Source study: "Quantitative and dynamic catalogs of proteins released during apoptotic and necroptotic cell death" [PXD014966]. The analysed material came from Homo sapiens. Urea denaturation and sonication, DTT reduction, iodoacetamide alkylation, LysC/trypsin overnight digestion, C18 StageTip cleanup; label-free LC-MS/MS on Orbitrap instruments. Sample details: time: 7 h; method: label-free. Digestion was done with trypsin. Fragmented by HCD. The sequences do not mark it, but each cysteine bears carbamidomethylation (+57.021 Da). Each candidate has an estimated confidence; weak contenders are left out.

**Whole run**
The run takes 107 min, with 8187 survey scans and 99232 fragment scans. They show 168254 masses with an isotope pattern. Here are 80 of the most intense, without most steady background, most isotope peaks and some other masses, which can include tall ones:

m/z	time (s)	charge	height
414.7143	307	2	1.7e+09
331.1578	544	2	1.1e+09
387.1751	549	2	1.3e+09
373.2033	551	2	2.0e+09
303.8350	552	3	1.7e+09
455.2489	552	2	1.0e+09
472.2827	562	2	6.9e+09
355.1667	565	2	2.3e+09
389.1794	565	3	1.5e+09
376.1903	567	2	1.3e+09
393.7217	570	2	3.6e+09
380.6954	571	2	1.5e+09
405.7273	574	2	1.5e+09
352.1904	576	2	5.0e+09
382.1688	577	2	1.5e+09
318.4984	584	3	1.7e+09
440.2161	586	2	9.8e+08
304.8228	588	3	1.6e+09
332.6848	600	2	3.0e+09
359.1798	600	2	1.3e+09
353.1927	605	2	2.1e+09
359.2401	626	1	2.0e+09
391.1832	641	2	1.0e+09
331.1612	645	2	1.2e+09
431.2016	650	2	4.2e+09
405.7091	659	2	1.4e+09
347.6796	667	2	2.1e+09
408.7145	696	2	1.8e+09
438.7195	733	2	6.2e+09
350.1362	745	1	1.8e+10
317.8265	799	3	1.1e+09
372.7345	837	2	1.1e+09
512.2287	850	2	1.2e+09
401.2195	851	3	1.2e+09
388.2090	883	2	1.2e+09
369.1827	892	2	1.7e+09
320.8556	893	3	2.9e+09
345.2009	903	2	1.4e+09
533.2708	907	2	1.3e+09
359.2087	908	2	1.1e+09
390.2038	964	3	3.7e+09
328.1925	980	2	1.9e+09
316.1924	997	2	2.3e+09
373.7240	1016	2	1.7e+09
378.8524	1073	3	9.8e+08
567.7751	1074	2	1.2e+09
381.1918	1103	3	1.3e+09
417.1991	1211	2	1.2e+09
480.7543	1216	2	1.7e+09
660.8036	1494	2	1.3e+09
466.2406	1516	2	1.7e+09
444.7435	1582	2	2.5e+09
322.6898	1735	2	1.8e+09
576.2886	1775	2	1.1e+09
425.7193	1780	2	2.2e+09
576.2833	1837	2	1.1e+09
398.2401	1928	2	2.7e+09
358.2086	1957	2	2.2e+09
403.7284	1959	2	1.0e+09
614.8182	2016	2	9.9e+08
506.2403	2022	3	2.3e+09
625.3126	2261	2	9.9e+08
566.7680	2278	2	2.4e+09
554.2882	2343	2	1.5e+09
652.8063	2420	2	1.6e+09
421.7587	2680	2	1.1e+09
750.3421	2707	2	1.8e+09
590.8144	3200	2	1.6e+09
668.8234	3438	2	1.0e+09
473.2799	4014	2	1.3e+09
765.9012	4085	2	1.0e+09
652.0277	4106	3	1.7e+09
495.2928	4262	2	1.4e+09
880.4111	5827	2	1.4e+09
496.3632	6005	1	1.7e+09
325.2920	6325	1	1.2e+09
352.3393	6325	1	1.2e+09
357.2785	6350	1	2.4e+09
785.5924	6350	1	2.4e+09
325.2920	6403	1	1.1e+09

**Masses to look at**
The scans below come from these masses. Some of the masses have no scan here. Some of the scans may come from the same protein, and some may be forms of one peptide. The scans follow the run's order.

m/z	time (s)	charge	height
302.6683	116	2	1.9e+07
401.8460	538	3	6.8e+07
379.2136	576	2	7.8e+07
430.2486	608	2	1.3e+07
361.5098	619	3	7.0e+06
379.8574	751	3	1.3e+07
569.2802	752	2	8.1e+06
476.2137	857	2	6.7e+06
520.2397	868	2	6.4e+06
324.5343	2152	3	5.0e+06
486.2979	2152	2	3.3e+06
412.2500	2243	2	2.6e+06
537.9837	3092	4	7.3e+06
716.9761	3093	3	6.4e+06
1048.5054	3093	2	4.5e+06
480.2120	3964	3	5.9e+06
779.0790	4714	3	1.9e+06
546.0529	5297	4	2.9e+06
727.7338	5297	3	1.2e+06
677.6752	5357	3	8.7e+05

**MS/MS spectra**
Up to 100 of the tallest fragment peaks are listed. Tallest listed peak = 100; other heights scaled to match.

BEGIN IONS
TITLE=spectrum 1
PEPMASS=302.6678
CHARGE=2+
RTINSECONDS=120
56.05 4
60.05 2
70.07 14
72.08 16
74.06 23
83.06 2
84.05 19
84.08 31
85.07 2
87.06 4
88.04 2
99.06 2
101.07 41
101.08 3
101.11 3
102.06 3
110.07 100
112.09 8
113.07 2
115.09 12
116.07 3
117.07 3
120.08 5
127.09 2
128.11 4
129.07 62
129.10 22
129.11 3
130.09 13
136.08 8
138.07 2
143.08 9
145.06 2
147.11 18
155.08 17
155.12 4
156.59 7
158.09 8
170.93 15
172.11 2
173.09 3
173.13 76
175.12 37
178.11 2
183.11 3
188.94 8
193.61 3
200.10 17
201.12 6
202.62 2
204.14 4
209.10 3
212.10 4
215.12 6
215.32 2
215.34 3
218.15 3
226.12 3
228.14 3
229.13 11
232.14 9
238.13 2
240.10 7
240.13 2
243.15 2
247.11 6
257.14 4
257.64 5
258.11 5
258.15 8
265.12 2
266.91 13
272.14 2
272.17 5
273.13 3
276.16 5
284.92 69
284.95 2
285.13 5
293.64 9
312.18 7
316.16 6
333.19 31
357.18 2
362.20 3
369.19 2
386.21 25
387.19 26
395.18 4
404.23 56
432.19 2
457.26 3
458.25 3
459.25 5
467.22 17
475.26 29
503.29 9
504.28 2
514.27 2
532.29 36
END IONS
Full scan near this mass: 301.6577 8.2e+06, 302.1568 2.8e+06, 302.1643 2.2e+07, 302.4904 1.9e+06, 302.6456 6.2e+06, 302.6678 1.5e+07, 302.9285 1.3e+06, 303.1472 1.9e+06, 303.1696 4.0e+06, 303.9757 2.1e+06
Peptide call: AGAATGR picked at isotope +1, high
Labelled peaks:
175.12  y1+
232.14  y2+
333.19  y3+
404.23  y4+
202.62  y4++
475.26  y5+
532.29  y6+
129.07  b2+
200.10  b3+
158.09  y1-NH3+
215.12  y2-NH3+
316.16  y3-NH3+
193.61  y4-H2O++
457.26  y5-H2O+
229.13  y5-H2O++
514.27  y6-H2O+
257.64  y6-H2O++
101.07  a2+
172.11  a3+
74.06  imm(T)
112.09  imm(R-NH3)
129.11  imm(R)

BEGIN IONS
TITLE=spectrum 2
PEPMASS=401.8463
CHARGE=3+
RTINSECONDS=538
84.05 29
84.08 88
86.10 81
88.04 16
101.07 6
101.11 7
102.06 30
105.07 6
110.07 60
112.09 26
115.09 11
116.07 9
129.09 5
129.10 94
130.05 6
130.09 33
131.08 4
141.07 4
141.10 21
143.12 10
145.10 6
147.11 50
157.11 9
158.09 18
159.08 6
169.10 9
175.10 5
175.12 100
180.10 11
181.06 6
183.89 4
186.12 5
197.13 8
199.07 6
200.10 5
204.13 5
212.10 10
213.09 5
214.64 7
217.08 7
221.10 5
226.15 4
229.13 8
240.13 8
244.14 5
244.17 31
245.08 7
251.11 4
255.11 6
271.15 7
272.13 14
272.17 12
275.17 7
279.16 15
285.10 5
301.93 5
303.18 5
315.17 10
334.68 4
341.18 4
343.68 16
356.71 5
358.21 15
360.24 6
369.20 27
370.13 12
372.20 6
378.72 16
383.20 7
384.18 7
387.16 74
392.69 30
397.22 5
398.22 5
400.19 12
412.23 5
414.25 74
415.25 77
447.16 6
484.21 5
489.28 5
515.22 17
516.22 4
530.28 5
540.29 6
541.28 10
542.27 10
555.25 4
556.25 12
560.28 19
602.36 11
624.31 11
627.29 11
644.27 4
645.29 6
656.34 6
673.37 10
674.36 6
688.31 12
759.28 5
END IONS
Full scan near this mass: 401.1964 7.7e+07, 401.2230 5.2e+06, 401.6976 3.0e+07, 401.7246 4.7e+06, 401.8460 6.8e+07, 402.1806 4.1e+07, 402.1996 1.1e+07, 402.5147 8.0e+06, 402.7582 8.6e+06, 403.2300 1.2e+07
Peptide call: RNEDEDSPNK, high
Labelled peaks:
147.11  y1+
131.08  y2++
358.21  y3+
271.15  b2+
400.19  b3+
515.22  b4+
644.27  b5+
759.28  b6+
129.10  y1-H2O+
130.09  y1-NH3+
341.18  y3-NH3+
372.20  a3+
84.05  imm(E-H2O)
84.08  imm(K-NH3)
88.04  imm(D)
101.11  imm(K)
102.06  imm(E)
112.09  imm(R-NH3)
Probably co-isolated: RDDPAAR/2 at m/z 400.70, with y1+ 175.12, b2+ 272.13, b3+ 387.16, y4+ 414.25, b4+ 484.21, b5+ 555.25

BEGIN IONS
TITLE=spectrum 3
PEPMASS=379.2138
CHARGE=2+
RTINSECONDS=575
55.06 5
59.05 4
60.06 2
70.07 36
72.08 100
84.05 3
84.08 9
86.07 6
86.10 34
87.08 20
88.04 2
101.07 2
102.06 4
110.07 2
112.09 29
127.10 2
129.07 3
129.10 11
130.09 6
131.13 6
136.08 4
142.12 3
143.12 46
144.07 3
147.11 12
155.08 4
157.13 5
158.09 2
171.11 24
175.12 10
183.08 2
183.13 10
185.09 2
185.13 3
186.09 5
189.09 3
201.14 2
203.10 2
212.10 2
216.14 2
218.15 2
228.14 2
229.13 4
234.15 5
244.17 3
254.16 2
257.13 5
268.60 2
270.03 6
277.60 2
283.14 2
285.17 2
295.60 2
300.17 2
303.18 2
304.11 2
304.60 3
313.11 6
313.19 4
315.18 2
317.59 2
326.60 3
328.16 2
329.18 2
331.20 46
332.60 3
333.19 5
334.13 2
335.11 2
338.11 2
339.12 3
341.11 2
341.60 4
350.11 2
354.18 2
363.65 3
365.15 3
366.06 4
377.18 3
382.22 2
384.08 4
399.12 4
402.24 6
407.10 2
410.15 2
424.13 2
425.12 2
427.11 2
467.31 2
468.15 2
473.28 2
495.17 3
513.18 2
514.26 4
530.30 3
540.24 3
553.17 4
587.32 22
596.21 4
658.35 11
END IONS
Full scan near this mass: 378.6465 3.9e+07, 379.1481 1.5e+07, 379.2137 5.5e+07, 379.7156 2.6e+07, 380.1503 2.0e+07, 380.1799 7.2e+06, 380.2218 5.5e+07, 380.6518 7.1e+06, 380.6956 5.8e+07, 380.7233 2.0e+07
Peptide call: VAGGAAPSK, high
Labelled peaks:
147.11  y1+
234.15  y2+
331.20  y3+
402.24  y4+
473.28  y5+
530.30  y6+
587.32  y7+
658.35  y8+
171.11  b2+
228.14  b3+
129.10  y1-H2O+
130.09  y1-NH3+
216.14  y2-H2O+
313.19  y3-H2O+
143.12  a2+
101.07  internal AG-CO
129.07  internal AG
185.09  internal PS
186.09  internal AGG
257.13  internal AGGA
70.07  imm(P)
72.08  imm(V)
84.08  imm(K-NH3)

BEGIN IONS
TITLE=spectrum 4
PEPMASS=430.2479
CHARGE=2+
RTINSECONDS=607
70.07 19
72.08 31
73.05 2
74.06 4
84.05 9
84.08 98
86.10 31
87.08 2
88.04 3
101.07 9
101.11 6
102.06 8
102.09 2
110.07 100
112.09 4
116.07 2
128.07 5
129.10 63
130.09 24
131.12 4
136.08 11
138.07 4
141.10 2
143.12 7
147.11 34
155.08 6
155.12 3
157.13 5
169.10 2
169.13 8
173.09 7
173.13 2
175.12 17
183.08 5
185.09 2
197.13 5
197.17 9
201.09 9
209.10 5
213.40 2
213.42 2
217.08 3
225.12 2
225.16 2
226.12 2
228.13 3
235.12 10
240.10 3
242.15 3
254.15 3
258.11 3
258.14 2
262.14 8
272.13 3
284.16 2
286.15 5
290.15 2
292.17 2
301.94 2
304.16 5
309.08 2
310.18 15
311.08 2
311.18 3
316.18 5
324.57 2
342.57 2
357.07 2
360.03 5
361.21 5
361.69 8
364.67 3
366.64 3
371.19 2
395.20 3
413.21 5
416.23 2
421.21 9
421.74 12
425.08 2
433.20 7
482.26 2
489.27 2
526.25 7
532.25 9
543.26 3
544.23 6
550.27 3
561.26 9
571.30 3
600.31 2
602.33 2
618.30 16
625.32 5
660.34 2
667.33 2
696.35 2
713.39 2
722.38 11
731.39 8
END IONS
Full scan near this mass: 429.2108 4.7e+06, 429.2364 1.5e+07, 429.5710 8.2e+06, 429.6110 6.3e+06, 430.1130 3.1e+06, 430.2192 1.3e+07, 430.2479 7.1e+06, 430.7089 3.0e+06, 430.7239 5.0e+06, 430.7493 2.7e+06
Peptide call: KIEQVDK, very high
Labelled peaks:
147.11  y1+
262.14  y2+
361.21  y3+
489.27  y4+
731.39  y6+
713.39  b6+
129.10  y1-H2O+
130.09  y1-NH3+
600.31  y5-H2O+
225.16  b2-NH3+
482.26  b4-NH3+
696.35  b6-NH3+
101.11  a1+
421.74  prec-NH3++
371.19  internal IEQ
72.08  imm(V)
84.05  imm(E-H2O)
84.08  imm(K-NH3)
86.10  imm(L/I)
88.04  imm(D)
101.07  imm(Q)
102.06  imm(E)

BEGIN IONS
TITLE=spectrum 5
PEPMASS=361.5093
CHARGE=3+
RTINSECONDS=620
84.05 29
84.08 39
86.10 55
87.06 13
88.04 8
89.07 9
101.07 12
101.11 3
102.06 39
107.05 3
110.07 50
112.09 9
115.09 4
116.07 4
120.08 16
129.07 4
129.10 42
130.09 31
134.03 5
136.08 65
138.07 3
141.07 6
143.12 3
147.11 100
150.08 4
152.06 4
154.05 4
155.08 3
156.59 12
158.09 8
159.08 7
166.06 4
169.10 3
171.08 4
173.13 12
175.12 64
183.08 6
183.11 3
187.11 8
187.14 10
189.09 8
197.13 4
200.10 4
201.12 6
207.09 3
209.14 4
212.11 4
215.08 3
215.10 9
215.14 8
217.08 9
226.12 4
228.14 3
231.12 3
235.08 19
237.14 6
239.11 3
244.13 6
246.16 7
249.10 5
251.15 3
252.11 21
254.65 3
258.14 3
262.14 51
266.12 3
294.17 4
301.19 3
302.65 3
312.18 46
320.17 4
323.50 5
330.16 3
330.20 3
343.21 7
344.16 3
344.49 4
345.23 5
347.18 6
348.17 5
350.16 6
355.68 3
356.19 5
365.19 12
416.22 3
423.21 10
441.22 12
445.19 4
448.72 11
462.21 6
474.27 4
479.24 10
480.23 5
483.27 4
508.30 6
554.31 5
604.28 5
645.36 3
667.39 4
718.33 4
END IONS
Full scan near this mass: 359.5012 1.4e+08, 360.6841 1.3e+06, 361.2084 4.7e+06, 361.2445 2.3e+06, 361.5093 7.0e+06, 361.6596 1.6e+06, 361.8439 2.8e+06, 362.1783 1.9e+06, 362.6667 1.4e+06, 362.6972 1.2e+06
Peptide call: NHLNYEHR, very high
Labelled peaks:
175.12  y1+
312.18  y2+
156.59  y2++
441.22  y3+
604.28  y4+
302.65  y4++
718.33  y5+
323.50  y7+++
252.11  b2+
365.19  b3+
479.24  b4+
158.09  y1-NH3+
294.17  y2-H2O+
423.21  y3-H2O+
212.11  y3-H2O++
235.08  b2-NH3+
347.18  b3-H2O+
348.17  b3-NH3+
462.21  b4-NH3+
231.12  b4-H2O++
87.06  a1+
84.05  imm(E-H2O)
86.10  imm(L/I)
102.06  imm(E)
110.07  imm(H)
112.09  imm(R-NH3)
136.08  imm(Y)

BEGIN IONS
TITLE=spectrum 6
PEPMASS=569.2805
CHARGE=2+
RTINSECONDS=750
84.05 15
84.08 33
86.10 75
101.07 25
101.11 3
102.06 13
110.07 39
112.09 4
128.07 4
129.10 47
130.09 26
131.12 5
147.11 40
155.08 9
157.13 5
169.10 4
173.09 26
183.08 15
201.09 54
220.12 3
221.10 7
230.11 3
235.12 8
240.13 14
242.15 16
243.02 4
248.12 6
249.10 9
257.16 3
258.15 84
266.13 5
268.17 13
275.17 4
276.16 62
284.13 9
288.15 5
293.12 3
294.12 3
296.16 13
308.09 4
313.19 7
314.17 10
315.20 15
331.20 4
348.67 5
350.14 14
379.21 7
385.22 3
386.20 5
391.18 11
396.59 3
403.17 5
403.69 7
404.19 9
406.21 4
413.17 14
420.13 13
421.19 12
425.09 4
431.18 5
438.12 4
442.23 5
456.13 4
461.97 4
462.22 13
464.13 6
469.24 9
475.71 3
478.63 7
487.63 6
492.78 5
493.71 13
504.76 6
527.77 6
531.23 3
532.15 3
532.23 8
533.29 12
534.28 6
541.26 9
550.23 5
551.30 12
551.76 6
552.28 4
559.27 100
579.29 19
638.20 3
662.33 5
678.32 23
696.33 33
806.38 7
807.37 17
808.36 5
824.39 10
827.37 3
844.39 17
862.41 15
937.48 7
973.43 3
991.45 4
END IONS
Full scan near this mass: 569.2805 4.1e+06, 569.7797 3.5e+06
Peptide call: EAIQHPADEK, very high
Labelled peaks:
147.11  y1+
276.16  y2+
391.18  y3+
462.22  y4+
559.27  y5+
696.33  y6+
348.67  y6++
824.39  y7+
937.48  y8+
469.24  y8++
504.76  y9++
201.09  b2+
314.17  b3+
442.23  b4+
579.29  b5+
862.41  b8+
991.45  b9+
129.10  y1-H2O+
130.09  y1-NH3+
258.15  y2-H2O+
541.26  y5-H2O+
678.32  y6-H2O+
806.38  y7-H2O+
807.37  y7-NH3+
403.69  y7-H2O++
404.19  y7-NH3++
183.08  b2-H2O+
296.16  b3-H2O+
844.39  b8-H2O+
973.43  b9-H2O+
102.06  a1+
173.09  a2+
551.30  a5+
169.10  internal PA
235.12  internal HP
242.15  internal IQ
266.13  internal QH
284.13  internal PAD
313.19  internal AIQ
379.21  internal IQH
413.17  internal PADE
421.19  internal HPAD
84.05  imm(E-H2O)
84.08  imm(K-NH3)
86.10  imm(L/I)
101.07  imm(Q)
101.11  imm(K)
110.07  imm(H)

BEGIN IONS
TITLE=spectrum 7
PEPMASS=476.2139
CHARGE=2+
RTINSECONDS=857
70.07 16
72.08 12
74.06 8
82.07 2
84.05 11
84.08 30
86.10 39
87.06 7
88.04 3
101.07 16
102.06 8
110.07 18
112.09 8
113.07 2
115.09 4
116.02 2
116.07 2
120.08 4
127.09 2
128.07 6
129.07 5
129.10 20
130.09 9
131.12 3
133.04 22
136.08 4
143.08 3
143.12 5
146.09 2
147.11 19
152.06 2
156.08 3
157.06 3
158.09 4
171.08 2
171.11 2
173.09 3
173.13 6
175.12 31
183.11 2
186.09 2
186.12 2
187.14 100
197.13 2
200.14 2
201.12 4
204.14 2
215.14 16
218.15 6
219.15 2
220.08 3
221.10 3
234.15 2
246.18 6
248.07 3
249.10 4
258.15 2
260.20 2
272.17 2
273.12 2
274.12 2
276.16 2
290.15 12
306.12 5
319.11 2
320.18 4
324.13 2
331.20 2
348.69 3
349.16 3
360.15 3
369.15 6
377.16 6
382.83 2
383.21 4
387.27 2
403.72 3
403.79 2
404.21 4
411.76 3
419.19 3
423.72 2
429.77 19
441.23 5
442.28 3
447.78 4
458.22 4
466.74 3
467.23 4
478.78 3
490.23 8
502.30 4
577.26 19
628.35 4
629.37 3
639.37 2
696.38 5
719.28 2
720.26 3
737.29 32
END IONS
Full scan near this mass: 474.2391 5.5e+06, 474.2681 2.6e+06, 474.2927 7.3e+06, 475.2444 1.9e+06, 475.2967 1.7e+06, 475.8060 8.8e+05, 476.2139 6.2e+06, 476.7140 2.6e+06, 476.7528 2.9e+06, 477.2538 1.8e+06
Peptide call: TLCSAEDR, very high
Labelled peaks:
175.12  y1+
290.15  y2+
419.19  y3+
490.23  y4+
577.26  y5+
737.29  y6+
369.15  y6++
215.14  b2+
158.09  y1-NH3+
273.12  y2-NH3+
719.28  y6-H2O+
720.26  y6-NH3+
360.15  y6-H2O++
197.13  b2-H2O+
74.06  a1+
187.14  a2+
220.08  internal CS-CO
248.07  internal CS
274.12  internal LC
319.11  internal CSA
84.05  imm(E-H2O)
86.10  imm(L/I)
88.04  imm(D)
102.06  imm(E)
112.09  imm(R-NH3)
133.04  imm(C(cam))

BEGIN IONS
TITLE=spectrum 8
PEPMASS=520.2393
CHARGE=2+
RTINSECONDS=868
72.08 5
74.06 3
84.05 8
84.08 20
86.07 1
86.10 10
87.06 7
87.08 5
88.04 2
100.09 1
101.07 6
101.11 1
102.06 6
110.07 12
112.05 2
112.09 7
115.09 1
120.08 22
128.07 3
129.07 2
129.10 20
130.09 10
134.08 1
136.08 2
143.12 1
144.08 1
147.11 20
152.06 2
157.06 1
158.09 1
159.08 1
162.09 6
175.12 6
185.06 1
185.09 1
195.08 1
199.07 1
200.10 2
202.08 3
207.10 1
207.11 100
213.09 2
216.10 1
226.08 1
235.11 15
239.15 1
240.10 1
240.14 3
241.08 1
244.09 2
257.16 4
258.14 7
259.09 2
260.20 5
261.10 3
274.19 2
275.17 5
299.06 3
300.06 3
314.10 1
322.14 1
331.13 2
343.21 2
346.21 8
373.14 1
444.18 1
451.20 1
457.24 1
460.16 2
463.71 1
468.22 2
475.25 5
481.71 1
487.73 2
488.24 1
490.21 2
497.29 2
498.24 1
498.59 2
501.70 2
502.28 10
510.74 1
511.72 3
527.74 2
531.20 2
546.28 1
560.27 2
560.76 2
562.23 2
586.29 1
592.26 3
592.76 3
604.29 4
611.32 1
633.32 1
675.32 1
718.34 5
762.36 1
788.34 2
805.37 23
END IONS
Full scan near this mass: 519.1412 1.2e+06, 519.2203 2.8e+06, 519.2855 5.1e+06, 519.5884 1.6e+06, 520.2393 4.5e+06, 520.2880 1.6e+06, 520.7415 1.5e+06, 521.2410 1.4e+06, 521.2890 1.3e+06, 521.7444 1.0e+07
Peptide call: SFSNEEAQK, very high
Labelled peaks:
147.11  y1+
275.17  y2+
346.21  y3+
475.25  y4+
604.29  y5+
718.34  y6+
805.37  y7+
235.11  b2+
322.14  b3+
129.10  y1-H2O+
130.09  y1-NH3+
257.16  y2-H2O+
258.14  y2-NH3+
457.24  y4-H2O+
788.34  y7-NH3+
207.11  a2+
511.72  prec-NH3++
200.10  internal AQ
202.08  internal SN
216.10  internal NE-CO
226.08  internal NE-H2O
241.08  internal EE-H2O
244.09  internal NE
259.09  internal EE
331.13  internal SNE
373.14  internal NEE
444.18  internal NEEA
84.05  imm(E-H2O)
84.08  imm(K-NH3)
87.06  imm(N)
101.07  imm(Q)
101.11  imm(K)
102.06  imm(E)
120.08  imm(F)

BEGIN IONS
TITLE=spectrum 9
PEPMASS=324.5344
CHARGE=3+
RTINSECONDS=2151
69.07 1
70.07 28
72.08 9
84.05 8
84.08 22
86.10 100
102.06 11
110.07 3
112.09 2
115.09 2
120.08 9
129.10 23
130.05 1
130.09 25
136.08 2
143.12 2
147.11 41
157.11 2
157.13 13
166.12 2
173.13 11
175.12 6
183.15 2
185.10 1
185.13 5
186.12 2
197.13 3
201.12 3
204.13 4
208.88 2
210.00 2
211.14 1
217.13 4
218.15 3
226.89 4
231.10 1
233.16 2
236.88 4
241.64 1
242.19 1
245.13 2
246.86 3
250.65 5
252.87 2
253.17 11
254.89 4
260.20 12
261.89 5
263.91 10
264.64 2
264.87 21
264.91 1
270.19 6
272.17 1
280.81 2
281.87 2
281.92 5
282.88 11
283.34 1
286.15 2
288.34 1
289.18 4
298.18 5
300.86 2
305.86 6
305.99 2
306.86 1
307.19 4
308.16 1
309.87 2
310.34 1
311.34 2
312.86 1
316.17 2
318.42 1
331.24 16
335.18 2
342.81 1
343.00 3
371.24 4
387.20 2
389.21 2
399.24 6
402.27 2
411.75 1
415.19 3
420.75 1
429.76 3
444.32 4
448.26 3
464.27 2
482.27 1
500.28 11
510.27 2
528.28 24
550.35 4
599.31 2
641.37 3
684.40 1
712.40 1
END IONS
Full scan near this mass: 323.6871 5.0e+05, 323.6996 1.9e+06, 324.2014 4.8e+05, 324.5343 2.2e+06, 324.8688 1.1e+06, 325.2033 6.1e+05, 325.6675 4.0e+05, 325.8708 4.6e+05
Peptide call: LREELAIK, very high
Labelled peaks:
147.11  y1+
260.20  y2+
331.24  y3+
166.12  y3++
444.32  y4+
429.76  y7++
270.19  b2+
399.24  b3+
528.28  b4+
264.64  b4++
641.37  b5+
712.40  b6+
129.10  y1-H2O+
130.09  y1-NH3+
242.19  y2-H2O+
684.40  y6-H2O+
420.75  y7-H2O++
253.17  b2-NH3+
510.27  b4-H2O+
371.24  a3+
500.28  a4+
157.13  internal LA-CO
185.13  internal LA
286.15  internal RE
415.19  internal REE
84.05  imm(E-H2O)
84.08  imm(K-NH3)
86.10  imm(L/I)
102.06  imm(E)
112.09  imm(R-NH3)

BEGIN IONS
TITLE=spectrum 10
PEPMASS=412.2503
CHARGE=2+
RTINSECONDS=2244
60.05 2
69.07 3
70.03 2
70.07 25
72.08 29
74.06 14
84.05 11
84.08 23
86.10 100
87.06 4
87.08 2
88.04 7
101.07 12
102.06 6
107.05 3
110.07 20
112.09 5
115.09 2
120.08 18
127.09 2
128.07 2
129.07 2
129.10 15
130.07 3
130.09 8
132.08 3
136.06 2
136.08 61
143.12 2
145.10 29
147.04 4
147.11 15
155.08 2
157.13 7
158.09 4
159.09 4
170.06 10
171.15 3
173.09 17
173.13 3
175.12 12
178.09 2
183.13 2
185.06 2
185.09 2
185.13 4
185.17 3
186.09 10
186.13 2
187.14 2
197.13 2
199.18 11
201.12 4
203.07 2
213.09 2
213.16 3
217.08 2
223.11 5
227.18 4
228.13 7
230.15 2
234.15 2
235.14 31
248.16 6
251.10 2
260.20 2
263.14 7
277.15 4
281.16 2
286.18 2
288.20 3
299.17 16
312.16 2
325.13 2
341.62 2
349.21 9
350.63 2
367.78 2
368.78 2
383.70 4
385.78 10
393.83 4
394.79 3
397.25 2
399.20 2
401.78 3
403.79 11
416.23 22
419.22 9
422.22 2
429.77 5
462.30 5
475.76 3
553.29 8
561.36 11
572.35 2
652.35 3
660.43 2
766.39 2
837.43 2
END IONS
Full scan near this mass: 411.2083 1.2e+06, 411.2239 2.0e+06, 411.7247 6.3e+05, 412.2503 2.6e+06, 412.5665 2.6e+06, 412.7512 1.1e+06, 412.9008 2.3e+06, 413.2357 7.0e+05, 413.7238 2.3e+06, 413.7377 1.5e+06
Peptide call: YVVLTTK, very high
Labelled peaks:
147.11  y1+
248.16  y2+
349.21  y3+
462.30  y4+
561.36  y5+
660.43  y6+
263.14  b2+
129.10  y1-H2O+
130.09  y1-NH3+
230.15  y2-H2O+
235.14  a2+
72.08  imm(V)
74.06  imm(T)
84.08  imm(K-NH3)
86.10  imm(L/I)
136.08  imm(Y)
Probably co-isolated: TAIIANVHPGSR/3 at m/z 412.57, with b2+ 173.09, y1+ 175.12, b3+ 286.18, y4+ 416.23, y5+ 553.29, y6+ 652.35, y7+ 766.39, y8+ 837.43

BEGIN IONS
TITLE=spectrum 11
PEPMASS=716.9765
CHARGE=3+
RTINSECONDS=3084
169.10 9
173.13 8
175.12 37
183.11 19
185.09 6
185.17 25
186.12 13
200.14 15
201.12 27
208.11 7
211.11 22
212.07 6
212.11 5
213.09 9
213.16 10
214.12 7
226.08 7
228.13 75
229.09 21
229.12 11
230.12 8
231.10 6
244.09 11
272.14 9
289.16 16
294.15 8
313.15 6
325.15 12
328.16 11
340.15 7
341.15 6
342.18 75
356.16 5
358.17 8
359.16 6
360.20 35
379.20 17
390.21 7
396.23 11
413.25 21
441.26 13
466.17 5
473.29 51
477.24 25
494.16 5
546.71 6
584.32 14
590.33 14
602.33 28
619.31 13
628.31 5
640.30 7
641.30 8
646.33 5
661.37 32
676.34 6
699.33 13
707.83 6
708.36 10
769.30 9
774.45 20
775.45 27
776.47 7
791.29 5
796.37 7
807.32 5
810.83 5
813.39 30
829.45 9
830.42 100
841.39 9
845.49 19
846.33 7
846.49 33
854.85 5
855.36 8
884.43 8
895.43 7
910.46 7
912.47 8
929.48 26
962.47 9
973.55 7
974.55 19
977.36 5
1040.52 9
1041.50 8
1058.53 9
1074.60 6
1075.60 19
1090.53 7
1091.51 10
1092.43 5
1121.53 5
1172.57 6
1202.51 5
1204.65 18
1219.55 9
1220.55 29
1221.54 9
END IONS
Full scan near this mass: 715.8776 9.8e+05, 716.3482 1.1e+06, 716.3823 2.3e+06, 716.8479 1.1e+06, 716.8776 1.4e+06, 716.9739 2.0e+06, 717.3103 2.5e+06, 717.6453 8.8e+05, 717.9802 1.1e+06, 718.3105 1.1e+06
Peptide call: INNVPAEGENEVNNELANR with an iron(III) ion in place of three protons (+52.911 Da) (unlocalised), high
Labelled peaks:
175.12  y1+
289.16  y2+
360.20  y3+
473.29  y4+
602.33  y5+
830.42  y7+
929.48  y8+
1058.53  y9+
1172.57  y10+
854.85  y15++
228.13  b2+
342.18  b3+
791.29  b7+
977.36  b9+
272.14  y2-NH3+
584.32  y5-H2O+
813.39  y7-NH3+
1040.52  y9-H2O+
1041.50  y9-NH3+
846.33  y15-NH3++
211.11  b2-NH3+
325.15  b3-NH3+
200.14  a2+
169.10  internal PA
186.12  internal NV-CO
201.12  internal EV-CO
214.12  internal NV
226.08  internal EN-H2O
229.09  internal NN
229.12  internal EV
244.09  internal EN
328.16  internal NNV
855.36  y15++ iso1

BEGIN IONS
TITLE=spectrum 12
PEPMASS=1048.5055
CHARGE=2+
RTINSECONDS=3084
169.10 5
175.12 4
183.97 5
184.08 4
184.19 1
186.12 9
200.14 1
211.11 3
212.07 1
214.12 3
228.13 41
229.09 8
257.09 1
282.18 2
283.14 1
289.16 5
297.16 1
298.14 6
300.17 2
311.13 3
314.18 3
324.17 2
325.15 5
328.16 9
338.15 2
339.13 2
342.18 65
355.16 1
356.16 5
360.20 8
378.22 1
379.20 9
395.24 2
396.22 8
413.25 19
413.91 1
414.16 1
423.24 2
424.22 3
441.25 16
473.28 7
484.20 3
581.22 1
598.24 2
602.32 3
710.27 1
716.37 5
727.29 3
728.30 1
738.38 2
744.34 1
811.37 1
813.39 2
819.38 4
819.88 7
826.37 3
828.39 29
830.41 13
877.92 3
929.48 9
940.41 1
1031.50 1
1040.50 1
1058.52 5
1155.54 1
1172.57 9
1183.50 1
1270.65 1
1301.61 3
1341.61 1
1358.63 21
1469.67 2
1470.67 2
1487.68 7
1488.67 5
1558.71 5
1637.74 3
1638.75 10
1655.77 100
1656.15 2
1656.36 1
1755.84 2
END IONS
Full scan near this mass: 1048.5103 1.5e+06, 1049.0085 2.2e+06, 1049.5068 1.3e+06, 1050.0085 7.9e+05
Against scan 11, the neutral mass is about 52.91 Da lighter. Recurring here: that scan's y2+, y3+, y4+, y5+, y7+, y8+, y9+ and y10+. Shifted by that mass, divided by the ion's charge: that scan's b7+ to 738.38, y15++ to 828.39.
Peptide call: INNVPAEGENEVNNELANR, very high
Labelled peaks:
175.12  y1+
289.16  y2+
360.20  y3+
473.28  y4+
602.32  y5+
716.37  y6+
830.41  y7+
929.48  y8+
1058.52  y9+
1172.57  y10+
1301.61  y11+
1358.63  y12+
1487.68  y13+
744.34  y13++
1558.71  y14+
1655.77  y15+
828.39  y15++
877.92  y16++
228.13  b2+
342.18  b3+
441.25  b4+
738.38  b7+
813.39  y7-NH3+
1155.54  y10-NH3+
1341.61  y12-NH3+
1469.67  y13-H2O+
1638.75  y15-NH3+
819.38  y15-H2O++
819.88  y15-NH3++
211.11  b2-NH3+
324.17  b3-H2O+
325.15  b3-NH3+
423.24  b4-H2O+
424.22  b4-NH3+
200.14  a2+
314.18  a3+
413.25  a4+
169.10  internal PA
186.12  internal NV-CO
214.12  internal NV
229.09  internal NN
298.14  internal PAE
328.16  internal NNV
355.16  internal PAEG
484.20  internal PAEGE
598.24  internal PAEGEN
1470.67  y13-H2O+ iso1

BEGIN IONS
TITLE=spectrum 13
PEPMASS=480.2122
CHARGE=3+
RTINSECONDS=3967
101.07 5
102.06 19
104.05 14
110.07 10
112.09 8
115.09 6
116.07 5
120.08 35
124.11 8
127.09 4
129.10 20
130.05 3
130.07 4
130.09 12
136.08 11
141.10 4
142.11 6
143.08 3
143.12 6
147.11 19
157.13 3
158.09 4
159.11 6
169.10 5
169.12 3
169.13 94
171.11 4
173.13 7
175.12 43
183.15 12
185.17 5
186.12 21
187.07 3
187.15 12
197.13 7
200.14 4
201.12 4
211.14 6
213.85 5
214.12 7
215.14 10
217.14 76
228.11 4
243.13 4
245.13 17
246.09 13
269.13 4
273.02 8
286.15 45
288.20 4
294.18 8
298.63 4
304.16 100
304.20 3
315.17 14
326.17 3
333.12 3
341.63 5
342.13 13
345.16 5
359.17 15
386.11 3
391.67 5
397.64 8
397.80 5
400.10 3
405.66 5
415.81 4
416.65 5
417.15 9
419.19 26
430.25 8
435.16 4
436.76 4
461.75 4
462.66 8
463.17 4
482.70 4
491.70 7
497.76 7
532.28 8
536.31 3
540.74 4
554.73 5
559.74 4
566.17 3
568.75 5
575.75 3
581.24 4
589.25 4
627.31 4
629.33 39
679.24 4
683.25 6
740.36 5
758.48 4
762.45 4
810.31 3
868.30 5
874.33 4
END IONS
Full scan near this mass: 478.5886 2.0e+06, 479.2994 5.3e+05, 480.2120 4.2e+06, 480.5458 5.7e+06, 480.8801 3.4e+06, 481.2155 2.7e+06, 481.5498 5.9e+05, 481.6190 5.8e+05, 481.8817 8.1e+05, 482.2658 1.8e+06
Peptide call: IMNVIGEPIDER plus an iron(III) ion in place of three protons (+52.911 Da), site not determined, high
Labelled peaks:
175.12  y1+
304.16  y2+
419.19  y3+
532.28  y4+
629.33  y5+
315.17  y5++
868.30  y7+
540.74  y9++
245.13  b2+
359.17  b3+
810.31  b7+
158.09  y1-NH3+
286.15  y2-H2O+
217.14  a2+
326.17  internal PID
345.16  internal MNV
102.06  imm(E)
104.05  imm(M)
112.09  imm(R-NH3)

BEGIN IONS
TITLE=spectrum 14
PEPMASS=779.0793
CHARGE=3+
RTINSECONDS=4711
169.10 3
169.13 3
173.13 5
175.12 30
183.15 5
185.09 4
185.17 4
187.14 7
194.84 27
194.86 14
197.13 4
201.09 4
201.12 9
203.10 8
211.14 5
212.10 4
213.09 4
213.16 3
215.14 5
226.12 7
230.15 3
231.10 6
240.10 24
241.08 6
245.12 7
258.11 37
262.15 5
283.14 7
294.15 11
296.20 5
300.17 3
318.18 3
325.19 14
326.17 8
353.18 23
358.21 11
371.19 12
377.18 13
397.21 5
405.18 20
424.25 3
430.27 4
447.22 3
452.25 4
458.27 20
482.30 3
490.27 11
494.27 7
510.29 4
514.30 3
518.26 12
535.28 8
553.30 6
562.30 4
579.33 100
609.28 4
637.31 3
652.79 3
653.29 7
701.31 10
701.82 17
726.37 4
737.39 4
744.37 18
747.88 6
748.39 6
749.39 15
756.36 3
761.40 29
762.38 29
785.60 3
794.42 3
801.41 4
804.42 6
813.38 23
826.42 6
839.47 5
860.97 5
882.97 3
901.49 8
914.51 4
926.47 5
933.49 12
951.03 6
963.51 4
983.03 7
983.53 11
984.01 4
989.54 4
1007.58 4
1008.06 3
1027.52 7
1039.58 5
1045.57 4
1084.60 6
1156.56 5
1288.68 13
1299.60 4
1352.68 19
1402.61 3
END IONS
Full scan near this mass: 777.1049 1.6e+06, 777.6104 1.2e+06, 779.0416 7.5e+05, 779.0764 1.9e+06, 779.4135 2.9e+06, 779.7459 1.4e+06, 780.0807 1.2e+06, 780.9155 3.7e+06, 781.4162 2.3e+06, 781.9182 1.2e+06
Peptide call: EQIVTIGNKPVETIGFDSIM(ox)K, very high
Labelled peaks:
294.15  y2+
494.27  y4+
756.36  y6+
813.38  y7+
926.47  y8+
1027.52  y9+
1156.56  y10+
1352.68  y12+
826.42  y15++
882.97  y16++
933.49  y17++
983.03  y18++
1039.58  y19++
258.11  b2+
371.19  b3+
230.15  y2-CH4SO+
430.27  y4-CH4SO+
749.39  y7-CH4SO+
963.51  y9-CH4SO+
1288.68  y12-CH4SO+
901.49  y17-CH4SO++
951.03  y18-CH4SO++
240.10  b2-H2O+
241.08  b2-NH3+
353.18  b3-H2O+
452.25  b4-H2O+
553.30  b5-H2O+
300.17  internal GNK
318.18  internal IGF
983.53  y18++ iso1

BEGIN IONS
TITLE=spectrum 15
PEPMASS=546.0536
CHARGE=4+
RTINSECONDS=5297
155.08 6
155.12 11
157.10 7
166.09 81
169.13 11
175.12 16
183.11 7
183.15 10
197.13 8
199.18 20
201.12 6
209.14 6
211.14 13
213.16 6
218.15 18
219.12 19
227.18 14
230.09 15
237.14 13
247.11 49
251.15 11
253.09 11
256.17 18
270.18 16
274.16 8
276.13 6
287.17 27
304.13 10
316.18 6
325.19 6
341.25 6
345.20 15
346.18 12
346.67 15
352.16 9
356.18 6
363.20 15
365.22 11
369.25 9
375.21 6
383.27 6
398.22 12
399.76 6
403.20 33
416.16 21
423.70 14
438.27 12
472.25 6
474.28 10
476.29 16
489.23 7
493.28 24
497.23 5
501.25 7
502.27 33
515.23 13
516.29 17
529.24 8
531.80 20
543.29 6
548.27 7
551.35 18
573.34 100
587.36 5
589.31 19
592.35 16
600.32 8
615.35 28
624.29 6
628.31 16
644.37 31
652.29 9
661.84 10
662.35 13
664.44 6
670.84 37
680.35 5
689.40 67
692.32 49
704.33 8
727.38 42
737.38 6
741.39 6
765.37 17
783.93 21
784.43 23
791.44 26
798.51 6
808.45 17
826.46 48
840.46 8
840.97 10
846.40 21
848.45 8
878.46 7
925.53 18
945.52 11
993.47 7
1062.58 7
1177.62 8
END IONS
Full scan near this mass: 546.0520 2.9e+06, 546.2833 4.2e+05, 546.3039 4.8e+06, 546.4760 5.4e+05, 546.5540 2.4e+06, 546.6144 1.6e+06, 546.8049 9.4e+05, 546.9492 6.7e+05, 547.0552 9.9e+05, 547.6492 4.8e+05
Peptide call: VM(ox)VGVIILYDHVHPVGAFAK, very high
Labelled peaks:
218.15  y2+
365.22  y3+
183.11  y3++
493.28  y5+
592.35  y6+
689.40  y7+
345.20  y7++
826.46  y8+
925.53  y9+
1062.58  y10+
531.80  y10++
1177.62  y11+
589.31  y11++
670.84  y12++
727.38  y13++
783.93  y14++
840.46  y15++
247.11  b2+
346.18  b3+
403.20  b4+
502.27  b5+
615.35  b6+
201.12  y2-NH3+
661.84  y12-H2O++
438.27  b5-CH4SO+
551.35  b6-CH4SO+
664.44  b7-CH4SO+
219.12  a2+
375.21  a4+
474.28  a5+
587.36  a6+
256.17  internal VGV
270.18  internal GVI
276.13  internal GAF
304.13  internal M(ox)VG
325.19  internal PVGA
352.16  internal DHV
369.25  internal VGVI
383.27  internal GVII
416.16  internal YDH
472.25  internal PVGAF
515.23  internal YDHV
529.24  internal LYDH
543.29  internal PVGAFA
662.35  y12-H2O++ iso1
784.43  y14++ iso1

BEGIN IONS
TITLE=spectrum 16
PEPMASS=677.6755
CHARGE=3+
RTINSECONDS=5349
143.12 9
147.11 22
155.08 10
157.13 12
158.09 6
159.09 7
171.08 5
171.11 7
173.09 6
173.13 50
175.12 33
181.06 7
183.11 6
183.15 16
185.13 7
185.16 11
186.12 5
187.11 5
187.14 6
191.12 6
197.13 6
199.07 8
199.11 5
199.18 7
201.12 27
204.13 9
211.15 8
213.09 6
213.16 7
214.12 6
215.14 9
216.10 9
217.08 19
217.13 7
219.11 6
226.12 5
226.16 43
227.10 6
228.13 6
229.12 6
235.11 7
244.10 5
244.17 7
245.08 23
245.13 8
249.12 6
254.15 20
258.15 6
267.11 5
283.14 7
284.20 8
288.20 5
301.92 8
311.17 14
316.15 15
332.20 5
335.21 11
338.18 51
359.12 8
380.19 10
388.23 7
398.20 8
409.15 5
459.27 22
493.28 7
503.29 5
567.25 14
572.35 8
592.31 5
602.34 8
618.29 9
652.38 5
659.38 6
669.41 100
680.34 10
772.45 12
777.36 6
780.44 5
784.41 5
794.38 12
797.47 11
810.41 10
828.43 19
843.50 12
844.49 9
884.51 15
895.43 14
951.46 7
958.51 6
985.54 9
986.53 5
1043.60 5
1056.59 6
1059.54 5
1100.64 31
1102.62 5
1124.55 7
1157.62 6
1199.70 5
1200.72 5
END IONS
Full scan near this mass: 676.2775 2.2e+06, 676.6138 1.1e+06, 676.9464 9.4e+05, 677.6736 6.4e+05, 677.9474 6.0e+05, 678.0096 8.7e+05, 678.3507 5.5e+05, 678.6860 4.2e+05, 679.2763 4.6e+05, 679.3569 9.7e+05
Peptide call: DENPFASLTATSQPIAAAAR, very high
Labelled peaks:
175.12  y1+
388.23  y4+
459.27  y5+
572.35  y6+
669.41  y7+
335.21  y7++
797.47  y8+
884.51  y9+
985.54  y10+
493.28  y10++
1056.59  y11+
1157.62  y12+
958.51  y19++
245.08  b2+
359.12  b3+
158.09  y1-NH3+
652.38  y7-NH3+
780.44  y8-NH3+
828.43  y17-NH3++
217.08  a2+
214.12  internal AAA

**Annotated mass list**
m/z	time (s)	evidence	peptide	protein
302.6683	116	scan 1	AGAATGR picked at isotope +1	ATP5F1B
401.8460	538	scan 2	RNEDEDSPNK	RPL31
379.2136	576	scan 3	VAGGAAPSK	-
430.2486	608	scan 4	KIEQVDK	NOP58
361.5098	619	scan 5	NHLNYEHR	DENND3
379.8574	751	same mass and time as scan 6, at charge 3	EAIQHPADEK	CYRIB
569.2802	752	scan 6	EAIQHPADEK	CYRIB
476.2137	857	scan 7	TLCSAEDR	DENND3
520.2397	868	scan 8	SFSNEEAQK	FKBP4
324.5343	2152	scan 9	LREELAIK	GOLGA3
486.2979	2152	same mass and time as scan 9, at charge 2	LREELAIK	GOLGA3
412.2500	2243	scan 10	YVVLTTK	FUCA1
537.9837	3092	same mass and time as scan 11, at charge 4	INNVPAEGENEVNNELANR and an iron(III) ion in place of three protons (+52.911 Da), position not fixed by the fragments	CYRIB
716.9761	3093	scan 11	INNVPAEGENEVNNELANR with an iron(III) ion in place of three protons (+52.911 Da); the site is not settled	CYRIB
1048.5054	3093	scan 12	INNVPAEGENEVNNELANR	CYRIB
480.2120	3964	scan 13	IMNVIGEPIDER plus an iron(III) ion in place of three protons (+52.911 Da), site not determined	ATP5F1B
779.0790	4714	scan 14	EQIVTIGNKPVETIGFDSIM(ox)K	TBCE
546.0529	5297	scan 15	VM(ox)VGVIILYDHVHPVGAFAK	CYRIB
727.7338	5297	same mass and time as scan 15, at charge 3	VM(ox)VGVIILYDHVHPVGAFAK	CYRIB
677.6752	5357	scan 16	DENPFASLTATSQPIAAAAR	UBE4B

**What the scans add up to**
- Scans 1 and 13: 2 peptides of ATP synthase F(1) complex subunit beta, mitochondrial (ATP5F1B, P06576). These scans cover residues 56-62 and 144-155 of its 529 residues.
- Scans 5 and 7: 2 peptides of DENN domain-containing protein 3 (DENND3, A2RUS2). These scans cover residues 375-382 and 1172-1179 of its 1198 residues.
- Scans 6, 11, 12 and 15: 3 peptides of CYFIP-related Rac1 interactor B (CYRIB, Q9NUQ9). These scans cover residues 65-74, 168-186 and 256-275 of its 324 residues.